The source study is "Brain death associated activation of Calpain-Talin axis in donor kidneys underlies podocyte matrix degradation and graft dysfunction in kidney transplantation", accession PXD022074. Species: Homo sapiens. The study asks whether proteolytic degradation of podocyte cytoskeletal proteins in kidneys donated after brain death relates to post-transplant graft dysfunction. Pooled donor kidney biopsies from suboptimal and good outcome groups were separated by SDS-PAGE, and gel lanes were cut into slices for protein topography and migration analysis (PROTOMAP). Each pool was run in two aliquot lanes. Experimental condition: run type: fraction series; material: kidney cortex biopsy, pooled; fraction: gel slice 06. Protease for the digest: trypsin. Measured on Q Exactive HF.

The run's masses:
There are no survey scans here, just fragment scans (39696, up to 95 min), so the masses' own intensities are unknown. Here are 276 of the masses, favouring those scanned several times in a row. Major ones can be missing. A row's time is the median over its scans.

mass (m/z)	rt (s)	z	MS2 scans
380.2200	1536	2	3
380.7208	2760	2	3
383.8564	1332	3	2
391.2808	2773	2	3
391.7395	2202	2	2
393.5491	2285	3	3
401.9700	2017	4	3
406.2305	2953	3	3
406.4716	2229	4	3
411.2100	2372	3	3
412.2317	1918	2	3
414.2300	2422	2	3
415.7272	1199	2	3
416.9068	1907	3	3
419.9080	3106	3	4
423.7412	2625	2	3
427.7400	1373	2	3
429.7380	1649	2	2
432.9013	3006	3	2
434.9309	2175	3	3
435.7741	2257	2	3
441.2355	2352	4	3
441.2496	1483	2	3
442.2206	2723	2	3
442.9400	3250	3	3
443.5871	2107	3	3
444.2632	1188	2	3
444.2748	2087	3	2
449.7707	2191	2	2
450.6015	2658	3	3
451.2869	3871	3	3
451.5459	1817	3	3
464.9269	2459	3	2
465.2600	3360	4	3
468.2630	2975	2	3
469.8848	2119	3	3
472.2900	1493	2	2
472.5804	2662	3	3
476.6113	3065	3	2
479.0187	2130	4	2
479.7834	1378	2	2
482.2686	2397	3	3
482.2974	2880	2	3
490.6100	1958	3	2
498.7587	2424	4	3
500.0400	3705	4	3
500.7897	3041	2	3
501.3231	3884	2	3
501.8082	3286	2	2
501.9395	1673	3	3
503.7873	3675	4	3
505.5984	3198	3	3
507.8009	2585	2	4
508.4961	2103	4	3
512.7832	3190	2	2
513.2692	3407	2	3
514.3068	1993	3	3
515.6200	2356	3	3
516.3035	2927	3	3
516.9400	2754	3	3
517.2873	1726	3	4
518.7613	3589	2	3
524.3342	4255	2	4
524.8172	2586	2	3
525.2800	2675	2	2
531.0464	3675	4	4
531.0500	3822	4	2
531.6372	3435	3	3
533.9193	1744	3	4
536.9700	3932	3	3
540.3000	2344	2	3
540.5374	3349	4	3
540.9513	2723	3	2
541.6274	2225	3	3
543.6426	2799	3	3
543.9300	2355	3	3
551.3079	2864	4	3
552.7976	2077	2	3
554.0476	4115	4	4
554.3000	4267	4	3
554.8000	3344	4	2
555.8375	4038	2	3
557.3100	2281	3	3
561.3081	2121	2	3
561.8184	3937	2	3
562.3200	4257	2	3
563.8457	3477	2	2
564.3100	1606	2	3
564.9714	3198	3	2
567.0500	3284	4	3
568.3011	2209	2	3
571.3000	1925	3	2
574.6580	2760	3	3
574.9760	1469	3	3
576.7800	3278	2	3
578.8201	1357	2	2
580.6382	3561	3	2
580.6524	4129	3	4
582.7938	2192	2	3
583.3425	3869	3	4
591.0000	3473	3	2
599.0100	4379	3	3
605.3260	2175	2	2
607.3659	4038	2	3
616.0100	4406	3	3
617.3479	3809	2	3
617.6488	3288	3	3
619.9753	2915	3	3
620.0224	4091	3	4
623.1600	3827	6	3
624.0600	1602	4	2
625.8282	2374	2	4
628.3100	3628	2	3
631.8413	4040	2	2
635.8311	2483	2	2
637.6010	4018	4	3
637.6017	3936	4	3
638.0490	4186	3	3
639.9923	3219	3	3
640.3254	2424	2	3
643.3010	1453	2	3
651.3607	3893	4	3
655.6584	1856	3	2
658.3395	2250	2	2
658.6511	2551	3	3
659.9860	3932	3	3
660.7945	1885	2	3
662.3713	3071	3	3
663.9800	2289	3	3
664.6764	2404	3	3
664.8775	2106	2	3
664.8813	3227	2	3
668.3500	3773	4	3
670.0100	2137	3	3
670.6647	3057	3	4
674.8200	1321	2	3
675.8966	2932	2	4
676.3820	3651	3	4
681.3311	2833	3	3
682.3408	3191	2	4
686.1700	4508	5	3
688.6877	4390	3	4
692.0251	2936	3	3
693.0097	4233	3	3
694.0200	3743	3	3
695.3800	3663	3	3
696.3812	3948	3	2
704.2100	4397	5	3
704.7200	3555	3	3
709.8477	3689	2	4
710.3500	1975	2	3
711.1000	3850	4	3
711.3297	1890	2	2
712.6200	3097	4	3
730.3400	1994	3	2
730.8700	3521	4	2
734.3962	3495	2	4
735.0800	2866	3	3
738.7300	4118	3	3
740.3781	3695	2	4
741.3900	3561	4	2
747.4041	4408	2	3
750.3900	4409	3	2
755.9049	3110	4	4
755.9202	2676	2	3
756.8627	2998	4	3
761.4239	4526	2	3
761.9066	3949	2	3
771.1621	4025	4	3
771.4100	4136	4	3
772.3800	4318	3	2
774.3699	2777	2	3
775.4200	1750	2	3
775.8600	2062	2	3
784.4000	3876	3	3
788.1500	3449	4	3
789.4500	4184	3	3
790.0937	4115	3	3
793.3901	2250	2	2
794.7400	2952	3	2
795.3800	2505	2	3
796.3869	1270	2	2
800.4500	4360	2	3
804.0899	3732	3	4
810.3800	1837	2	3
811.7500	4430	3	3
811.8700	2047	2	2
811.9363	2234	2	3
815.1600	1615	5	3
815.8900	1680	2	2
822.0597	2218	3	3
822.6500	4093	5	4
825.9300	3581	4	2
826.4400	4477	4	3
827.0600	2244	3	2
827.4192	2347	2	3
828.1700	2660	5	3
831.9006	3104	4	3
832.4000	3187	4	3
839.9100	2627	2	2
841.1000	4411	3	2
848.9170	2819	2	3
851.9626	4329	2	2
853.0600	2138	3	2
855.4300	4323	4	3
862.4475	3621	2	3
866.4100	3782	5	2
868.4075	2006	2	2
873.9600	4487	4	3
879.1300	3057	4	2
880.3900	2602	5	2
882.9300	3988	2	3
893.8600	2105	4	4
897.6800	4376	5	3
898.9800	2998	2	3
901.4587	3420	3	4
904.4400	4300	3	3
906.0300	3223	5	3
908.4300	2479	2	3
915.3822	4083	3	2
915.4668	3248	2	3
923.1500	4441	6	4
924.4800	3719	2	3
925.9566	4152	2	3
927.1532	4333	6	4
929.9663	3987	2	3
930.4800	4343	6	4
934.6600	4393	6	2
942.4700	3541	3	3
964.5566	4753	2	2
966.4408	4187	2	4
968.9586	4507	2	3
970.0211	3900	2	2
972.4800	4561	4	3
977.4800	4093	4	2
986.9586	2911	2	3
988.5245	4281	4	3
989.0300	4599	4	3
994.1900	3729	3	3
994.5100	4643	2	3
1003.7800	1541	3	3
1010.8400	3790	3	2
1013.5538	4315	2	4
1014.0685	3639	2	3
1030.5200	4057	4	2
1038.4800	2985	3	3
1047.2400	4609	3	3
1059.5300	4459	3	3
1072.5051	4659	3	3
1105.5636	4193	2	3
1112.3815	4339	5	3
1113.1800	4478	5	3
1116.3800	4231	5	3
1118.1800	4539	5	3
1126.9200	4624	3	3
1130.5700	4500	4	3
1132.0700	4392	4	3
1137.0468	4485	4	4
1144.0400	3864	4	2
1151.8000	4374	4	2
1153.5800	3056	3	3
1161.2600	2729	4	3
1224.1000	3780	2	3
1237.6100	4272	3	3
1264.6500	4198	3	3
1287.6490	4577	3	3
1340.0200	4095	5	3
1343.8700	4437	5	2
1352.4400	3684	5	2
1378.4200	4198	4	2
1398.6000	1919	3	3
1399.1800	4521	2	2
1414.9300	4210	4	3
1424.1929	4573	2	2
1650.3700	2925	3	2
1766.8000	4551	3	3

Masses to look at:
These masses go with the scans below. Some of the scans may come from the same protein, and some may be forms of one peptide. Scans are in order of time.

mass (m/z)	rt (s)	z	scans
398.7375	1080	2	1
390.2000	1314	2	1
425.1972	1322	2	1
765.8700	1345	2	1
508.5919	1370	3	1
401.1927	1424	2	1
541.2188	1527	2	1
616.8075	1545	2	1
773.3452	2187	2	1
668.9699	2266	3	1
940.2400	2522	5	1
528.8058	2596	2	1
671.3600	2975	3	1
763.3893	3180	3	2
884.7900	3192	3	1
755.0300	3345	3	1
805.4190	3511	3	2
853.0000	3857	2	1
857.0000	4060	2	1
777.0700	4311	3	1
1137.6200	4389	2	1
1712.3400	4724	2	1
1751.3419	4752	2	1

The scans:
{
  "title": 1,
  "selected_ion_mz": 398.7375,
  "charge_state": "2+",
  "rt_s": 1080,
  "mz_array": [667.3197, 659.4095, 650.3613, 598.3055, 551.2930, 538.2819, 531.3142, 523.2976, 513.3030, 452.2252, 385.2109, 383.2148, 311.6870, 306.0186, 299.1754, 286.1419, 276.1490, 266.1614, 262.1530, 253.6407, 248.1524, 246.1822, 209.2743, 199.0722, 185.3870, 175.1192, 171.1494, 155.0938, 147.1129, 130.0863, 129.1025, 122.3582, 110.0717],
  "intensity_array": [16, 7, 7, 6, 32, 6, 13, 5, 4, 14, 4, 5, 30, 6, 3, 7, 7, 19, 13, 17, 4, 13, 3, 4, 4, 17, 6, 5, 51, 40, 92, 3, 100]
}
Peak identities:
147.1129	y1 +K
246.1822	y2 +V
531.3142	y5 +ADV
659.4095	y6 +K
266.1614	b2 +HK
452.2252	b4 +AD
551.2930	b5 +V
276.1490	b5++
650.3613	b6 +V
129.1025	y1-H2O
130.0863	y1-NH3
513.3030	y5-H2O
248.1524	b2-H2O
523.2976	a5
286.1419	ADV internal
385.2109	ADVV internal
110.0717	Imm-H
Shortlist:
1. HKADVVK, high
Source protein: WD repeat-containing protein 11 (WDR11, Q9BZH6)

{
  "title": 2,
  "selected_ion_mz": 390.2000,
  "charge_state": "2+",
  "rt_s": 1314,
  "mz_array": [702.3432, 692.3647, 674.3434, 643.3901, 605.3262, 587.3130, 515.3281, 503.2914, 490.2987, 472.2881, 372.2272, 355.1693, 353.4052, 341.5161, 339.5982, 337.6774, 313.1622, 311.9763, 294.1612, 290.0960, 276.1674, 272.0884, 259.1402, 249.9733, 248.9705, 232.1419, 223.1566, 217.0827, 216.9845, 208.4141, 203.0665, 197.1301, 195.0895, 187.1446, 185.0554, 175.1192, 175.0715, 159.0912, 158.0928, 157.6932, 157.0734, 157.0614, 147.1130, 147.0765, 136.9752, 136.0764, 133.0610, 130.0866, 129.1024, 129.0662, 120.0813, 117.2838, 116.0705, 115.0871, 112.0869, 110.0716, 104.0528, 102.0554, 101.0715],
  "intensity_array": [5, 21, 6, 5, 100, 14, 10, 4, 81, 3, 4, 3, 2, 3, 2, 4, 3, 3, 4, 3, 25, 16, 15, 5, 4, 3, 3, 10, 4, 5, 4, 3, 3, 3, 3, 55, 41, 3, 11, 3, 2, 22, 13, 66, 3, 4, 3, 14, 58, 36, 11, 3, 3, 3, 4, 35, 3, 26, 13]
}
Peak identities:
175.1192	y1 +R
276.1674	y2 +T
490.2987	y4 +TL
605.3262	y5 +D
692.3647	y6 +S
175.0715	b2 +SS
290.0960	b3 +D
158.0928	y1-NH3
259.1402	y2-NH3
372.2272	y3-NH3
472.2881	y4-H2O
587.3130	y5-H2O
294.1612	y5-H2O++
674.3434	y6-H2O
337.6774	y6-H2O++
157.0614	b2-H2O
272.0884	b3-H2O
147.0765	a2
185.0554	SD-H2O internal
203.0665	SD internal
217.0827	DT internal
112.0869	Imm-R-NH3
Shortlist:
1. SSDTLTR, high
Source protein: Extracellular calcium-sensing receptor (CASR, P41180) (or a close relative)

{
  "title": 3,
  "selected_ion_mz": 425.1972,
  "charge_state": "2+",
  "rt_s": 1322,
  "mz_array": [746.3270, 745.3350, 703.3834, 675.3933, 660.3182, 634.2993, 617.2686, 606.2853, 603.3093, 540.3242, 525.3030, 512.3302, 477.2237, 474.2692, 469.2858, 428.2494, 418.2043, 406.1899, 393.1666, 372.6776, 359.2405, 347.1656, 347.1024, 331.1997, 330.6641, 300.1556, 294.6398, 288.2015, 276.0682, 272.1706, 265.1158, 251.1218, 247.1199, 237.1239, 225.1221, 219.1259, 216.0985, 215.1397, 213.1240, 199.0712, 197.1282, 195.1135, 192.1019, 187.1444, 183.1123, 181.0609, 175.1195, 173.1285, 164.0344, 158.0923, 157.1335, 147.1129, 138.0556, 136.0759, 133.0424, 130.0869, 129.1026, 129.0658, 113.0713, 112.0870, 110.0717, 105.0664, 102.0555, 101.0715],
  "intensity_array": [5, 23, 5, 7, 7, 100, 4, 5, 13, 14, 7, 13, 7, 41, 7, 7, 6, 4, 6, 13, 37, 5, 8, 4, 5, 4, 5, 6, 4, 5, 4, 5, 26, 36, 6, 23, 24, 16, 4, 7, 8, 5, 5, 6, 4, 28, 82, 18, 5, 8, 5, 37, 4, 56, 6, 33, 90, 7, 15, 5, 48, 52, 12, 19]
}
Peak identities:
175.1195	y1 +R
288.2015	y2 +I
359.2405	y3 +A
474.2692	y4 +D
634.2993	y5 +C(+57.02)
216.0985	b2 +SQ
158.0923	y1-NH3
617.2686	y5-NH3
745.3350	y6-NH3
372.6776	y6-H2O++
199.0712	b2-NH3
300.1556	DAI internal
347.1024	C(+57.02)DA internal
101.0715	Imm-Q
112.0870	Imm-R-NH3
133.0424	Imm-C(cam)
Shortlist:
1. SQC(+57.02)DAIR, high
Source protein: WD repeat-containing protein 11 (WDR11, Q9BZH6)

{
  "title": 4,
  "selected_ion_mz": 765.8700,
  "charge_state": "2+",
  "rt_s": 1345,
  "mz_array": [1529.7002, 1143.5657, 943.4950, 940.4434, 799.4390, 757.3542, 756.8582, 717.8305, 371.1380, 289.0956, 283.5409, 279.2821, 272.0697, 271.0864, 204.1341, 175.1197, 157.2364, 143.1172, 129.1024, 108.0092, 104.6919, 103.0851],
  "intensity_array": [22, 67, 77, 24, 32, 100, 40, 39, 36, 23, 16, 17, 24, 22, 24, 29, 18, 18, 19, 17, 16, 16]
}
Peak identities:
204.1341	y2 +GK
799.4390	y7
943.4950	y9 +GS
1143.5657	y11 +AE
289.0956	b2 +QC(+57.02)
129.1024	y1-H2O
271.0864	b2-H2O
272.0697	b2-NH3
371.1380	b3-NH3
756.8582	prec-H2O++
757.3542	prec-NH3++
Shortlist:
1. QC(+57.02)VAEGSPQRVN(+0.98)GK, low
2. QC(+57.02)VAEGSPQ(+0.98)RVNGK, very low
The fragments leave the site open.
Source protein: Nidogen-1 (NID1, P14543)

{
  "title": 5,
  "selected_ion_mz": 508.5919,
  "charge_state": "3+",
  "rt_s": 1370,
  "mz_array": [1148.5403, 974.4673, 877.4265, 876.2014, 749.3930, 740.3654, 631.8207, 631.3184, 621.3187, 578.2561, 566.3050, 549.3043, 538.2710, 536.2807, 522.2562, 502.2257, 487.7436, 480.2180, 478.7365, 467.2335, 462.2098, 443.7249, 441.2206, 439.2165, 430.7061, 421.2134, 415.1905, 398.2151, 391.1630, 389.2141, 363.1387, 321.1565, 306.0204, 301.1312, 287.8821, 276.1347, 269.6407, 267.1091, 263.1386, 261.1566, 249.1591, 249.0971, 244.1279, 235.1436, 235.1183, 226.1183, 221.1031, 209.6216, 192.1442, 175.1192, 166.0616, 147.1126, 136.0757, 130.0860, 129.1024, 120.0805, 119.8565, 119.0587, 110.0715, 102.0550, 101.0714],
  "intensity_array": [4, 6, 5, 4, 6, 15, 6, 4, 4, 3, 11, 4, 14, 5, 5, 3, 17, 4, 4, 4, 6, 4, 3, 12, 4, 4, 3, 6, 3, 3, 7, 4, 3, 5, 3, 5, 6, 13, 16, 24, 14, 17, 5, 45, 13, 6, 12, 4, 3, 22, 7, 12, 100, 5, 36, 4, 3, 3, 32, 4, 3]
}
Peak identities:
147.1126	y1 +K
261.1566	y2 +N
398.2151	y3 +H
566.3050	y5 +PA
740.3654	y7 +SS
877.4265	y8 +H
439.2165	y8++
974.4673	y9 +P
487.7436	y9++
1148.5403	y11 +SS
631.3184	y12++ +I
421.2134	y12+++
263.1386	b2 +VY
129.1024	y1-H2O
130.0860	y1-NH3
244.1279	y2-NH3
430.7061	y8-NH3++
478.7365	y9-H2O++
522.2562	y10-H2O++
235.1436	a2
235.1183	PH internal
110.0715	Imm-H
136.0757	Imm-Y
631.8207	y12++ iso1
Shortlist:
1. VYISSPHSSPAHNK, high
Source protein: WD repeat-containing protein 11 (WDR11, Q9BZH6)

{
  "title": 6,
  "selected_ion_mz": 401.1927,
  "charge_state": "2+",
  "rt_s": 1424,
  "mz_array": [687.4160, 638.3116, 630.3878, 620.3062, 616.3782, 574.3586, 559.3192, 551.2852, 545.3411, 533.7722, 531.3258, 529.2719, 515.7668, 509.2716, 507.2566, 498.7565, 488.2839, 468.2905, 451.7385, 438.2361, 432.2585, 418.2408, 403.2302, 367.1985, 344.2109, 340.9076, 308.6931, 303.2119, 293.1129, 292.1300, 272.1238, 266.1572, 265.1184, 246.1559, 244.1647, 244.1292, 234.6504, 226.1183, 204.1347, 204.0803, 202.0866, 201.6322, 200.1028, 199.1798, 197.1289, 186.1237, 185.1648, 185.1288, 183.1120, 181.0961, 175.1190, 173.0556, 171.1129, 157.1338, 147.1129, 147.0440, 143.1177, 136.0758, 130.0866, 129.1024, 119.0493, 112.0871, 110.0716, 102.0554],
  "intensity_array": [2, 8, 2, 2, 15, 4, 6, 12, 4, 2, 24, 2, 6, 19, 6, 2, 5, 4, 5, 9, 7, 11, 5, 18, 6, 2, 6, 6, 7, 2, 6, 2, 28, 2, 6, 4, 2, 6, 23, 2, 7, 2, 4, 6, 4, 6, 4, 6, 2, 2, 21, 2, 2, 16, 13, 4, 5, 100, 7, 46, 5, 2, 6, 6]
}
Peak identities:
147.1129	y1 +K
204.1347	y2 +G
367.1985	y3 +Y
438.2361	y4 +A
509.2716	y5 +A
638.3116	y6 +E
293.1129	b2 +YE
129.1024	y1-H2O
130.0866	y1-NH3
186.1237	y2-H2O
620.3062	y6-H2O
265.1184	a2
272.1238	EAA internal
292.1300	AYG internal
102.0554	Imm-E
136.0758	Imm-Y
Shortlist:
1. YEAAYGK, high
Source protein: Trifunctional enzyme subunit alpha, mitochondrial (HADHA, P40939)

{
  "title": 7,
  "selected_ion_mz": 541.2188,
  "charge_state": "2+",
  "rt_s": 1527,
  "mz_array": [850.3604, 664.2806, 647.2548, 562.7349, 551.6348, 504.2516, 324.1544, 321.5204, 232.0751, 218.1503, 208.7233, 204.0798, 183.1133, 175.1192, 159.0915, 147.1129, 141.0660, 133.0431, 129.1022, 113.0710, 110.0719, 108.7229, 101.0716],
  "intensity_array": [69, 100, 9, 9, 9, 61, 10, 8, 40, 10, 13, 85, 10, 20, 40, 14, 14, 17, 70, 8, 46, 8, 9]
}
Peak identities:
175.1192	y1 +R
504.2516	y5
664.2806	y6 +C(+57.02)
850.3604	y7 +W
232.0751	b2 +C(+57.02)A
647.2548	y6-NH3
133.0431	a1
204.0798	a2
101.0716	Imm-Q
159.0915	Imm-W
Shortlist:
1. C(+57.02)AWC(+57.02)GGQSR, high
Source protein: Plexin-B2 (PLXNB2, O15031)

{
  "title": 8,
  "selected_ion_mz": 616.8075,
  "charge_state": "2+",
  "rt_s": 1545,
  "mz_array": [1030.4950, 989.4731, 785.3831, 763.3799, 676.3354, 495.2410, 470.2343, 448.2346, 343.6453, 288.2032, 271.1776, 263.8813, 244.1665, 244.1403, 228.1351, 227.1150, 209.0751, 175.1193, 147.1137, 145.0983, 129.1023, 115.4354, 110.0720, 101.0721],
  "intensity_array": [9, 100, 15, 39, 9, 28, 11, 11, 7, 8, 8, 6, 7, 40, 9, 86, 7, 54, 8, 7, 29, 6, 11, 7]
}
Peak identities:
175.1193	y1 +R
288.2032	y2 +I
448.2346	y3 +C(+57.02)
763.3799	y6 +SVE
989.4731	y8 +PE
495.2410	y8++
244.1403	b2 +SR
470.2343	b4 +PE
785.3831	b7 +SVE
271.1776	y2-NH3
227.1150	b2-NH3
Shortlist:
1. SRPESVEC(+57.02)IR, high
Source protein: Extracellular calcium-sensing receptor (CASR, P41180)

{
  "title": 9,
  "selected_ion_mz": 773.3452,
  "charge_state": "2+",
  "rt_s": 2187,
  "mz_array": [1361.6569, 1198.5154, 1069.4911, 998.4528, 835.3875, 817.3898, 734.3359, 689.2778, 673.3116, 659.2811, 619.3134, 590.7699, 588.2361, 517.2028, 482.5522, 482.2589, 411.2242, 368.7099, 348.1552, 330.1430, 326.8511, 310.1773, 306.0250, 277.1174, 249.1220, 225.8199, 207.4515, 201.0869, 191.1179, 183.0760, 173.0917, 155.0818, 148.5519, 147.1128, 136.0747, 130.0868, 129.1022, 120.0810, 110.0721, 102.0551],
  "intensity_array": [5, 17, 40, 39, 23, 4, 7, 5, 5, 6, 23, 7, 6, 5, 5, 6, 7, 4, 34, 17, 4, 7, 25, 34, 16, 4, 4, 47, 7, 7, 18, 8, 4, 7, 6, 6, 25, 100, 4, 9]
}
Peak identities:
147.1128	y1 +K
310.1773	y2 +Y
411.2242	y3 +T
482.2589	y4 +A
619.3134	y5 +H
734.3359	y6 +D
835.3875	y7 +T
998.4528	y8 +Y
1069.4911	y9 +A
1198.5154	y10 +E
673.3116	y11++ +F
201.0869	b2 +EA
348.1552	b3 +F
129.1022	y1-H2O
130.0868	y1-NH3
817.3898	y7-H2O
590.7699	y10-H2O++
183.0760	b2-H2O
330.1430	b3-H2O
102.0551	a1
173.0917	a2
249.1220	FE-CO internal
277.1174	FE internal
517.2028	YTDH internal
110.0721	Imm-H
120.0810	Imm-F
136.0747	Imm-Y
Shortlist:
1. EAFEAYTDHATYK, high
Source protein: Plexin-B2 (PLXNB2, O15031)

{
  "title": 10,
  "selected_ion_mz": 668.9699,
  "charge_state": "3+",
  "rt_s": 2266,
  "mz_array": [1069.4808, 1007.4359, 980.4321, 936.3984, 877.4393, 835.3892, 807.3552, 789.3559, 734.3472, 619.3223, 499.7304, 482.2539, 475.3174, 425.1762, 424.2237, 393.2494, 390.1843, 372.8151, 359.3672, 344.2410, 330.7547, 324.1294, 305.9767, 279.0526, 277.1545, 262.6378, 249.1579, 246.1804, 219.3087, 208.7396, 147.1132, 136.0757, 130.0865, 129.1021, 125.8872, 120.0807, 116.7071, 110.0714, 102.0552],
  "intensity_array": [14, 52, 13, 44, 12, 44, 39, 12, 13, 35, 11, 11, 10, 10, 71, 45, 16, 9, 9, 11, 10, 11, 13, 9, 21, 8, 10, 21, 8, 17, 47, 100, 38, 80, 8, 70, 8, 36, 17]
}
Relative to scan 9, the neutral mass is about 459.21 Da heavier. Shared peaks include that scan's y1, y4, y5, y6, y7 and y9. Shifted by that mass: scan 9's b3 to 807.3552 (b7 here).
Peak identities:
147.1132	y1 +K
482.2539	y4 +ATY
619.3223	y5 +H
734.3472	y6 +D
835.3892	y7 +T
499.7304	y8++ +Y
1069.4808	y9 +A
807.3552	b7
936.3984	b8 +E
1007.4359	b9 +A
129.1021	y1-H2O
130.0865	y1-NH3
980.4321	y8-H2O
789.3559	b7-H2O
324.1294	DHA internal
425.1762	TDHA internal
102.0552	Imm-E
110.0714	Imm-H
120.0807	Imm-F
136.0757	Imm-Y
Shortlist:
1. TDSREAFEAYTDHATYK, high
Source protein: Plexin-B2 (PLXNB2, O15031)

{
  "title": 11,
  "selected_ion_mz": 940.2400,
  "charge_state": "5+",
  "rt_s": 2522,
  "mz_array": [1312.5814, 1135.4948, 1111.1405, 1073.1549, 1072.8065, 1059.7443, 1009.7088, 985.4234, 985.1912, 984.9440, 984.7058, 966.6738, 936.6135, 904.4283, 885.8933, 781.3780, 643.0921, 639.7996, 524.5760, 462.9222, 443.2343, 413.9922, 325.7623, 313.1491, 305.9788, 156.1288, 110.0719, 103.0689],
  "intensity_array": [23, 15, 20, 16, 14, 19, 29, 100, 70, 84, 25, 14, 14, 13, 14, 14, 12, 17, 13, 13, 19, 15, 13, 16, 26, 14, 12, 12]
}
Peak identities: none
Shortlist: no peptide assigned

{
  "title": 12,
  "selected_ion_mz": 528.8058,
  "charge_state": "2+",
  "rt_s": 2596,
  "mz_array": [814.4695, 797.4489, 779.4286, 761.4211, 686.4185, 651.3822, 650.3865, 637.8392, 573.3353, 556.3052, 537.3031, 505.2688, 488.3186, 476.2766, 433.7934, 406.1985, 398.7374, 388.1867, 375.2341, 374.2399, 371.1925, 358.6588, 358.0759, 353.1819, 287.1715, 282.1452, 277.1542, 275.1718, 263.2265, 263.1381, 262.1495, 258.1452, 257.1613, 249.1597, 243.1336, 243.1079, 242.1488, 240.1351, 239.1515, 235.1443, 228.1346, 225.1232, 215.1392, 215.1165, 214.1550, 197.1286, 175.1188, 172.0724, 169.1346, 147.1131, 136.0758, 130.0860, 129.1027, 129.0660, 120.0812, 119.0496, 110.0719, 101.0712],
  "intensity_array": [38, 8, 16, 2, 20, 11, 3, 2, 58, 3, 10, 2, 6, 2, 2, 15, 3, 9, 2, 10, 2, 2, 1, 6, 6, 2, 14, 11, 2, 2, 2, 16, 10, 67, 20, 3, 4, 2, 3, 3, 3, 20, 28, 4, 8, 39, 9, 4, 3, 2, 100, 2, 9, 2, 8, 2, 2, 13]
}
Peak identities:
147.1131	y1 +K
275.1718	y2 +Q
686.4185	y6
814.4695	y7 +Q
243.1336	b2 +LE
371.1925	b3 +Q
129.1027	y1-H2O
130.0860	y1-NH3
257.1613	y2-H2O
258.1452	y2-NH3
797.4489	y7-NH3
225.1232	b2-H2O
353.1819	b3-H2O
215.1392	a2
101.0712	Imm-Q
Shortlist:
1. LEQNLALQK, medium
2. LEQLNALQK, very low
The order of two neighbouring residues is in doubt.
Source protein: Spectrin beta chain, non-erythrocytic 4 (SPTBN4, Q9H254), if the peptide is right
Apparently also in the isolation window: YIEIYVQK/2 at m/z 528.29, with b2 277.1542, y3 374.2399, b3 406.1985, y4 537.3031, y5 650.3865, y6 779.4286

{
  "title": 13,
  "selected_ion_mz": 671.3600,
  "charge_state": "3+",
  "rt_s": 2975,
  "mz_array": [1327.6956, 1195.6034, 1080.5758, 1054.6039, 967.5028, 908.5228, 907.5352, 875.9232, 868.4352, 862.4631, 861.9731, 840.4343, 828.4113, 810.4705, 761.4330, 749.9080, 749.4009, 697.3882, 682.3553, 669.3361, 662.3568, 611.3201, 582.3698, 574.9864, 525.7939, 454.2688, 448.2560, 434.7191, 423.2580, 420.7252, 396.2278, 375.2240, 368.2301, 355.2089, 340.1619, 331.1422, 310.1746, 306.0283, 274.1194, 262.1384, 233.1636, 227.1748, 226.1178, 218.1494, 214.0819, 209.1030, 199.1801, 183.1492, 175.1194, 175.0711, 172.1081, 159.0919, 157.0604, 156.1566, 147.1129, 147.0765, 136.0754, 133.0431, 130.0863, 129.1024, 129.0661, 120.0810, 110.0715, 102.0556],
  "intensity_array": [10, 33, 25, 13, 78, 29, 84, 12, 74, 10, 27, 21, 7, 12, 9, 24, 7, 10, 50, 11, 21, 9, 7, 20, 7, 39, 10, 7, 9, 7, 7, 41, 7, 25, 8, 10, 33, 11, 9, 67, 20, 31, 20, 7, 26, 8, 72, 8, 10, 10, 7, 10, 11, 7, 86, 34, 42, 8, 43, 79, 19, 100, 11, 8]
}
Peak identities:
147.1129	y1 +K
218.1494	y2 +A
355.2089	y3 +H
454.2688	y4 +V
582.3698	y5 +K
697.3882	y6 +D
810.4705	y7 +L
907.5352	y8 +P
1054.6039	y9 +F
861.9731	y16++
175.0711	b2 +SS
129.1024	y1-H2O
130.0863	y1-NH3
157.0604	b2-H2O
214.0819	b3-H2O
147.0765	a2
226.1178	PGA internal
331.1422	GLC(+57.02) internal
110.0715	Imm-H
120.0810	Imm-F
133.0431	Imm-C(cam)
Shortlist:
1. SSGGPGAGLC(+57.02)LFPLDKVHAK selected as M+1, high
Source protein: Plexin-B2 (PLXNB2, O15031)

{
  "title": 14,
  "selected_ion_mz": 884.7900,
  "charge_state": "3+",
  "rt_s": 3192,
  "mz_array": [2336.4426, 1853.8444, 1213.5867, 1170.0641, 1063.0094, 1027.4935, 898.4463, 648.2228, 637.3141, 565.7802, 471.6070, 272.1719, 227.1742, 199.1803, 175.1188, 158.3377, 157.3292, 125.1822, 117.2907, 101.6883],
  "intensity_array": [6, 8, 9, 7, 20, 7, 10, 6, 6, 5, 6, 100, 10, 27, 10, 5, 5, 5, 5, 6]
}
Peak identities:
175.1188	y1 +R
272.1719	y2 +P
898.4463	y15++
1027.4935	y17++ +EE
1063.0094	y18++ +A
1170.0641	y20++ +TL
1213.5867	y21++ +S
227.1742	b2 +LL
199.1803	a2
Shortlist:
1. LLSTLAEEPREQQELEALSQDPR, fairly high
Source protein: Nitric oxide synthase 3 (NOS3, P29474)

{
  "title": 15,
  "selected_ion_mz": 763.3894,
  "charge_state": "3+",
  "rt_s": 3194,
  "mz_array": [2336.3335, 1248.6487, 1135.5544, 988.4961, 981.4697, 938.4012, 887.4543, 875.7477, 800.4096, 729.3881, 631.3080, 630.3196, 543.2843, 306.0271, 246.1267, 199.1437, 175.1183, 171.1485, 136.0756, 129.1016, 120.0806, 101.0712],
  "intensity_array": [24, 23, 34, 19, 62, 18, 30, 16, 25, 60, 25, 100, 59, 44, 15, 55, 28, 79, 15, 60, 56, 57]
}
Peak identities:
175.1183	y1 +R
543.2843	y5
630.3196	y6 +S
729.3881	y7 +V
800.4096	y8 +A
887.4543	y9 +S
988.4961	y10 +T
1135.5544	y11 +F
1248.6487	y12 +I
981.4697	y18++
199.1437	b2 +VV
171.1485	a2
101.0712	Imm-Q
120.0806	Imm-F
Shortlist:
1. VVQPMFNHSIFTSAVSPAAER, high
Source protein: Isoform 2 of Electrogenic sodium bicarbonate cotransporter 1 (SLC4A4, Q9Y6R1-2) (or a close relative)

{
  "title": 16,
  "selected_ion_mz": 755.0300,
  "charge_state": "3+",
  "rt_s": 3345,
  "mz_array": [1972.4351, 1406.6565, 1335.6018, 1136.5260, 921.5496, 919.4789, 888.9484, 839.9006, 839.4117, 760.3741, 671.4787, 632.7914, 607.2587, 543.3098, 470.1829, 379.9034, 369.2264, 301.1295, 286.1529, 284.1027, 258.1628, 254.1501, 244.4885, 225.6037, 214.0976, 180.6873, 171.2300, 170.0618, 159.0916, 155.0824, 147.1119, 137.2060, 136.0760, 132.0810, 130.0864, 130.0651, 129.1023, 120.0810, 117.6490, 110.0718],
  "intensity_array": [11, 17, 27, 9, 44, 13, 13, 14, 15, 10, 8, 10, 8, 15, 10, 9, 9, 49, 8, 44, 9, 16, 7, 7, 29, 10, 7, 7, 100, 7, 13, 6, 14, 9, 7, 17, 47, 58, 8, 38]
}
Peak identities:
147.1119	y1 +K
543.3098	y5
632.7914	y11++
1335.6018	y12 +A
1406.6565	y13 +A
760.3741	y14++ +I
839.4117	y16++ +GT
888.9484	y17++ +V
301.1295	b2 +WN
129.1023	y1-H2O
130.0864	y1-NH3
284.1027	b2-NH3
470.1829	b3-NH3
155.0824	PG internal
286.1529	WV internal
136.0760	Imm-Y
159.0916	Imm-W
Shortlist:
1. WNWVGTIAADDDYGRPGIEK, fairly high
Source protein: Extracellular calcium-sensing receptor (CASR, P41180)

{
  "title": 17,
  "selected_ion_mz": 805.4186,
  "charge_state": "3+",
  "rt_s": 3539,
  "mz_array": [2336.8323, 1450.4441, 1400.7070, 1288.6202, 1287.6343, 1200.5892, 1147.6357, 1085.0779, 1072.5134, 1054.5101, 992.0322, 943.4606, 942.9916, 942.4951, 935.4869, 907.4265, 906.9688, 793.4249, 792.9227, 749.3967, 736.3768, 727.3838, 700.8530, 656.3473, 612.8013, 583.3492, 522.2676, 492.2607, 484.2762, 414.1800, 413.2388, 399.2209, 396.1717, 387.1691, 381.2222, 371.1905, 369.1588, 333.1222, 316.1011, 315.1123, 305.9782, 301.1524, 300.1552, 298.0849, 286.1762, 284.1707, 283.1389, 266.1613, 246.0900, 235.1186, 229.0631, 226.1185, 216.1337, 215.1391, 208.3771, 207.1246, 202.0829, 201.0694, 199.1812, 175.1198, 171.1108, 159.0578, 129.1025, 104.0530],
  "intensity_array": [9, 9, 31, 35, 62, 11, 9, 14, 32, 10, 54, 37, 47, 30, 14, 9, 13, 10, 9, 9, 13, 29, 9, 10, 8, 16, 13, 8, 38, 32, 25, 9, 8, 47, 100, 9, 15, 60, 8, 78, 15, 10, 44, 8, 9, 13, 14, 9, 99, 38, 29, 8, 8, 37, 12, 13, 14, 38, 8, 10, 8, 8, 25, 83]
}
Peak identities:
284.1707	y2 +HK
381.2222	y3 +P
656.3473	y5 +FQ
727.3838	y6 +A
943.4606	y8 +TD
1072.5134	y9 +E
1200.5892	y10 +K
1287.6343	y11 +S
1400.7070	y12 +I
700.8530	y12++
736.3768	y13++ +A
792.9227	y14++ +L
906.9688	y16++ +LD
942.4951	y17++ +A
992.0322	y18++ +V
1085.0779	y20++ +SV
246.0900	b2 +MN
333.1222	b3 +S
129.1025	y1-H2O
266.1613	y2-H2O
492.2607	y4-NH3
1054.5101	y9-H2O
229.0631	b2-NH3
315.1123	b3-H2O
316.1011	b3-NH3
414.1800	b4-H2O
171.1108	VA internal
202.0829	NS internal
207.1246	PH-CO internal
216.1337	SK internal
226.1185	QP internal
235.1186	PH internal
283.1389	NSV-H2O internal
286.1762	SVV internal
300.1552	ALD internal
301.1524	NSV internal
399.2209	VALD internal
413.2388	ALDL internal
104.0530	Imm-M
793.4249	y14++ iso1
942.9916	y17++ iso1
Shortlist:
1. MNSVVALDLAISKETDAFQPHK, high
Source protein: Nidogen-1 (NID1, P14543)
Apparently also in the isolation window: C(+57.02)PNADLKPQEILVSVNIPYSR/3 at m/z 805.09, with y1 175.1198, y4 522.2676, y6 749.3967, y8 935.4869, y10 1147.6357

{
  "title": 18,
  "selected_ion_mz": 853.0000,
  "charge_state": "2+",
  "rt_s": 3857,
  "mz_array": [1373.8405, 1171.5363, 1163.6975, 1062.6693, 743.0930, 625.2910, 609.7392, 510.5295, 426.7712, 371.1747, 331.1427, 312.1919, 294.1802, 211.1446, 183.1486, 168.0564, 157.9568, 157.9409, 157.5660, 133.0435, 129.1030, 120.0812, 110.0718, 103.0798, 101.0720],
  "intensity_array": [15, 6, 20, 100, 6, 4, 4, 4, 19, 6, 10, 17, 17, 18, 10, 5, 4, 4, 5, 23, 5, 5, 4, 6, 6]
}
Peak identities: none
Shortlist: no peptide assigned

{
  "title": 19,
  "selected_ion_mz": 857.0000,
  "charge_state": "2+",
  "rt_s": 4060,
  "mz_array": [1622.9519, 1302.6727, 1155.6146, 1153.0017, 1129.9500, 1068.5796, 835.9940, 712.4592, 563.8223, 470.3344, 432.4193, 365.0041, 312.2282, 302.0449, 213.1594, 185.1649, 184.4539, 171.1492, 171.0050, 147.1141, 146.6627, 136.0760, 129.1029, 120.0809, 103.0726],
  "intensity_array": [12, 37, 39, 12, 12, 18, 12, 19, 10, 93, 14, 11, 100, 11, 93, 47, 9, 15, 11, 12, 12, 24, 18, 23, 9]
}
Peak identities:
147.1141	y1 +K
470.3344	y4 +PLI
712.4592	y6 +LE
1068.5796	y10
1155.6146	y11 +S
1302.6727	y12 +F
213.1594	b2 +VI
312.2282	b3 +V
129.1029	y1-H2O
185.1649	a2
120.0809	Imm-F
Shortlist:
1. VIVVFSSGPDLEPLIK, high
Source protein: Extracellular calcium-sensing receptor (CASR, P41180)

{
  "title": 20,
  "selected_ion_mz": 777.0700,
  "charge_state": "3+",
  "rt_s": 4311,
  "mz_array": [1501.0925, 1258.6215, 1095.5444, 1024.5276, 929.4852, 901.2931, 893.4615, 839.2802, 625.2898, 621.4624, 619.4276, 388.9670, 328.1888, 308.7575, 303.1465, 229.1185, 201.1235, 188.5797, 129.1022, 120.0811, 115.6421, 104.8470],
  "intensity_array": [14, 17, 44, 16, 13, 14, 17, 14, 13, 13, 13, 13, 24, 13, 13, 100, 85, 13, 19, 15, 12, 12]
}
Peak identities:
1024.5276	y8
1095.5444	y9 +A
1258.6215	y10 +Y
229.1185	b2 +DL
328.1888	b3 +V
201.1235	a2
120.0811	Imm-F
Shortlist:
1. DLVLSGDLGSLYAMTQDKVFR selected as M+1, fairly high
Source protein: Plexin-B2 (PLXNB2, O15031)

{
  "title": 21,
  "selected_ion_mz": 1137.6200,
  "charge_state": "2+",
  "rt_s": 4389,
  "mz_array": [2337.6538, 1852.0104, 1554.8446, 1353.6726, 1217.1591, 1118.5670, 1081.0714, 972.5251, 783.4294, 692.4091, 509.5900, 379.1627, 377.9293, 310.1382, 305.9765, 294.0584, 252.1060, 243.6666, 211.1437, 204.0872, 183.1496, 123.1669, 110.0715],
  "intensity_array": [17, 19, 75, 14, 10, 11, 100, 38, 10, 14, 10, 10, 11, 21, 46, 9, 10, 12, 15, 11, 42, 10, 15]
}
Peak identities:
972.5251	y10
1554.8446	y15
1852.0104	y18 +PSL
1081.0714	y21++ +PPD
211.1437	b2 +LP
183.1496	a2
310.1382	PPD internal
Shortlist:
1. LPPDPSLPC(+57.02)ILVGPGTGIAPFR, low
Source protein: Nitric oxide synthase 3 (NOS3, P29474), if the peptide is right

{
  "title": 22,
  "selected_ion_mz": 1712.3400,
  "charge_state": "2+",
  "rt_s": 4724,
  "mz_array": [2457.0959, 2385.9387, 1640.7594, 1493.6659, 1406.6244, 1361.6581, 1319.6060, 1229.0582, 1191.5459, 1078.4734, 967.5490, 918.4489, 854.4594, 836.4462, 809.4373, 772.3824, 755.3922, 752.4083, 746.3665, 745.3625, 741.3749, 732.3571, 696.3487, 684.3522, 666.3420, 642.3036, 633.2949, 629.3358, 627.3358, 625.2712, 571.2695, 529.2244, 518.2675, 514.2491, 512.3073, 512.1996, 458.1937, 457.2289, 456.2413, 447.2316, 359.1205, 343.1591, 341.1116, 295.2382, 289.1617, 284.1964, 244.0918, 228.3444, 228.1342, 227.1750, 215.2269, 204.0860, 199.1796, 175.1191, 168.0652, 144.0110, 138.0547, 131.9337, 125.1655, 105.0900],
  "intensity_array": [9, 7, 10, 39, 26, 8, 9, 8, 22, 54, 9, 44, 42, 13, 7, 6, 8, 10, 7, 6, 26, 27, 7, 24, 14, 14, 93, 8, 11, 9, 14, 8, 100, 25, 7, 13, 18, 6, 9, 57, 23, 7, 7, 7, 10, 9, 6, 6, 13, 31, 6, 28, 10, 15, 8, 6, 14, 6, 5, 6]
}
Peak identities:
175.1191	y1 +R
289.1617	y2 +N
447.2316	y4 +GT
518.2675	y5 +A
633.2949	y6 +D
732.3571	y7 +V
918.4489	y8 +W
1078.4734	y9 +C(+57.02)
1191.5459	y10 +L
1319.6060	y11 +Q
1406.6244	y12 +S
1493.6659	y13 +S
1640.7594	y14 +F
2457.0959	y22
1229.0582	y22++
227.1750	b2 +IL
684.3522	b6
854.4594	b8 +LG
967.5490	b9 +L
1361.6581	y25-H2O++
666.3420	b6-H2O
836.4462	b8-H2O
199.1796	a2
228.1342	VQ internal
244.0918	QD internal
284.1964	LGL internal
343.1591	VQD internal
359.1205	QDD internal
456.2413	LVQD internal
Shortlist:
1. ILVQDDLGLPN(+0.98)GLTFDAFSSQLC(+57.02)WVDAGTNR, fairly high
Source protein: Nidogen-1 (NID1, P14543)

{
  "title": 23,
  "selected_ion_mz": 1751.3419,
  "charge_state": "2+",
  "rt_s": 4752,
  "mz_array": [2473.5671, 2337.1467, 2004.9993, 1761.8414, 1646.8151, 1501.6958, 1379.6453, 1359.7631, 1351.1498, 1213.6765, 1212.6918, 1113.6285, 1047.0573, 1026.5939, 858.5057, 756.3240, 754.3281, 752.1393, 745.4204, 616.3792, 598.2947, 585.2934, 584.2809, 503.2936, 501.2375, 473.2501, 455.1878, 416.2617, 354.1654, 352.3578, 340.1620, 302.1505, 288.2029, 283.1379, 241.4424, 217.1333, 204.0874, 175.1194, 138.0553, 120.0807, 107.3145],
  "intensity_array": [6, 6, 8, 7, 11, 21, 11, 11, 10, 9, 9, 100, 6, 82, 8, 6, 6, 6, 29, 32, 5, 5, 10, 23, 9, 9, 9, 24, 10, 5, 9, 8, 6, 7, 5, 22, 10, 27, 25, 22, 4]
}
Peak identities:
175.1194	y1 +R
288.2029	y2 +L
416.2617	y4 +GA
503.2936	y5 +S
616.3792	y6 +L
745.4204	y7 +E
858.5057	y8 +L
1026.5939	y10 +PA
1113.6285	y11 +S
1212.6918	y12 +V
1359.7631	y13 +F
354.1654	b3 +(-17.03)-QEL
501.2375	b4 +F
598.2947	b5 +P
283.1379	PGQ internal
302.1505	PFG internal
340.1620	GPGQ internal
455.1878	PGQGD internal
584.2809	PFGPGQ internal
120.0807	Imm-F
Shortlist:
1. (-17.03)-QELFPFGPGQGDLELEDGDDFVSPALELSGALR, high
Source protein: Nidogen-1 (NID1, P14543)

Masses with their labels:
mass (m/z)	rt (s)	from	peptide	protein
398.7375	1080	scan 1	HKADVVK	WDR11
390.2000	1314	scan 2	SSDTLTR	CASR (or a close relative)
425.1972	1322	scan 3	SQC(+57.02)DAIR	WDR11
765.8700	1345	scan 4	QC(+57.02)VAEGSPQRVN(+0.98)GK (site uncertain)	NID1
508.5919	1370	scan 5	VYISSPHSSPAHNK	WDR11
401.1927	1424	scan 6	YEAAYGK	HADHA
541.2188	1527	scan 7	C(+57.02)AWC(+57.02)GGQSR	PLXNB2
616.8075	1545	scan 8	SRPESVEC(+57.02)IR	CASR
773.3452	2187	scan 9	EAFEAYTDHATYK	PLXNB2
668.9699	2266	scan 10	TDSREAFEAYTDHATYK	PLXNB2
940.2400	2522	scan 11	no label	-
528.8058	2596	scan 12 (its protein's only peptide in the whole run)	LEQNLALQK (uncertain)	SPTBN4, if the peptide is right (rests on one peptide)
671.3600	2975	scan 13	SSGGPGAGLC(+57.02)LFPLDKVHAK selected as M+1	PLXNB2
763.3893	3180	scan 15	VVQPMFNHSIFTSAVSPAAER	SLC4A4 (or a close relative)
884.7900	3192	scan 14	LLSTLAEEPREQQELEALSQDPR	NOS3
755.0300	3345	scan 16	WNWVGTIAADDDYGRPGIEK	CASR
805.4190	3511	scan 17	MNSVVALDLAISKETDAFQPHK	NID1
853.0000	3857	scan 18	no label	-
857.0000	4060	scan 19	VIVVFSSGPDLEPLIK	CASR
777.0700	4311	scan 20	DLVLSGDLGSLYAMTQDKVFR selected as M+1	PLXNB2
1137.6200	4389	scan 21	LPPDPSLPC(+57.02)ILVGPGTGIAPFR (uncertain)	NOS3, if the peptide is right
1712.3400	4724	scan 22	ILVQDDLGLPN(+0.98)GLTFDAFSSQLC(+57.02)WVDAGTNR	NID1
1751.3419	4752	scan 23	(-17.03)-QELFPFGPGQGDLELEDGDDFVSPALELSGALR	NID1

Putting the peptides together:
- Scans 1, 3 and 5: 3 peptides of WD repeat-containing protein 11 (WDR11, Q9BZH6). These scans cover residues 60-66, 201-214 and 345-351 of its 1224 residues.
- Scans 2, 8, 16 and 19: 4 peptides of Extracellular calcium-sensing receptor (CASR, P41180). These scans cover residues 53-62, 206-225, 266-281 and 1003-1009 of its 1078 residues. 1 of the peptides could also come from a close relative.
- Scans 4, 17, 22 and 23: 4 peptides of Nidogen-1 (NID1, P14543). These scans cover residues 32-64, 424-437, 1102-1132 and 1170-1191 of its 1247 residues.
- Scans 7, 9, 10, 13 and 20: 5 peptides of Plexin-B2 (PLXNB2, O15031). These scans cover residues 191-207, 303-322, 443-463 and 779-787 of its 1838 residues.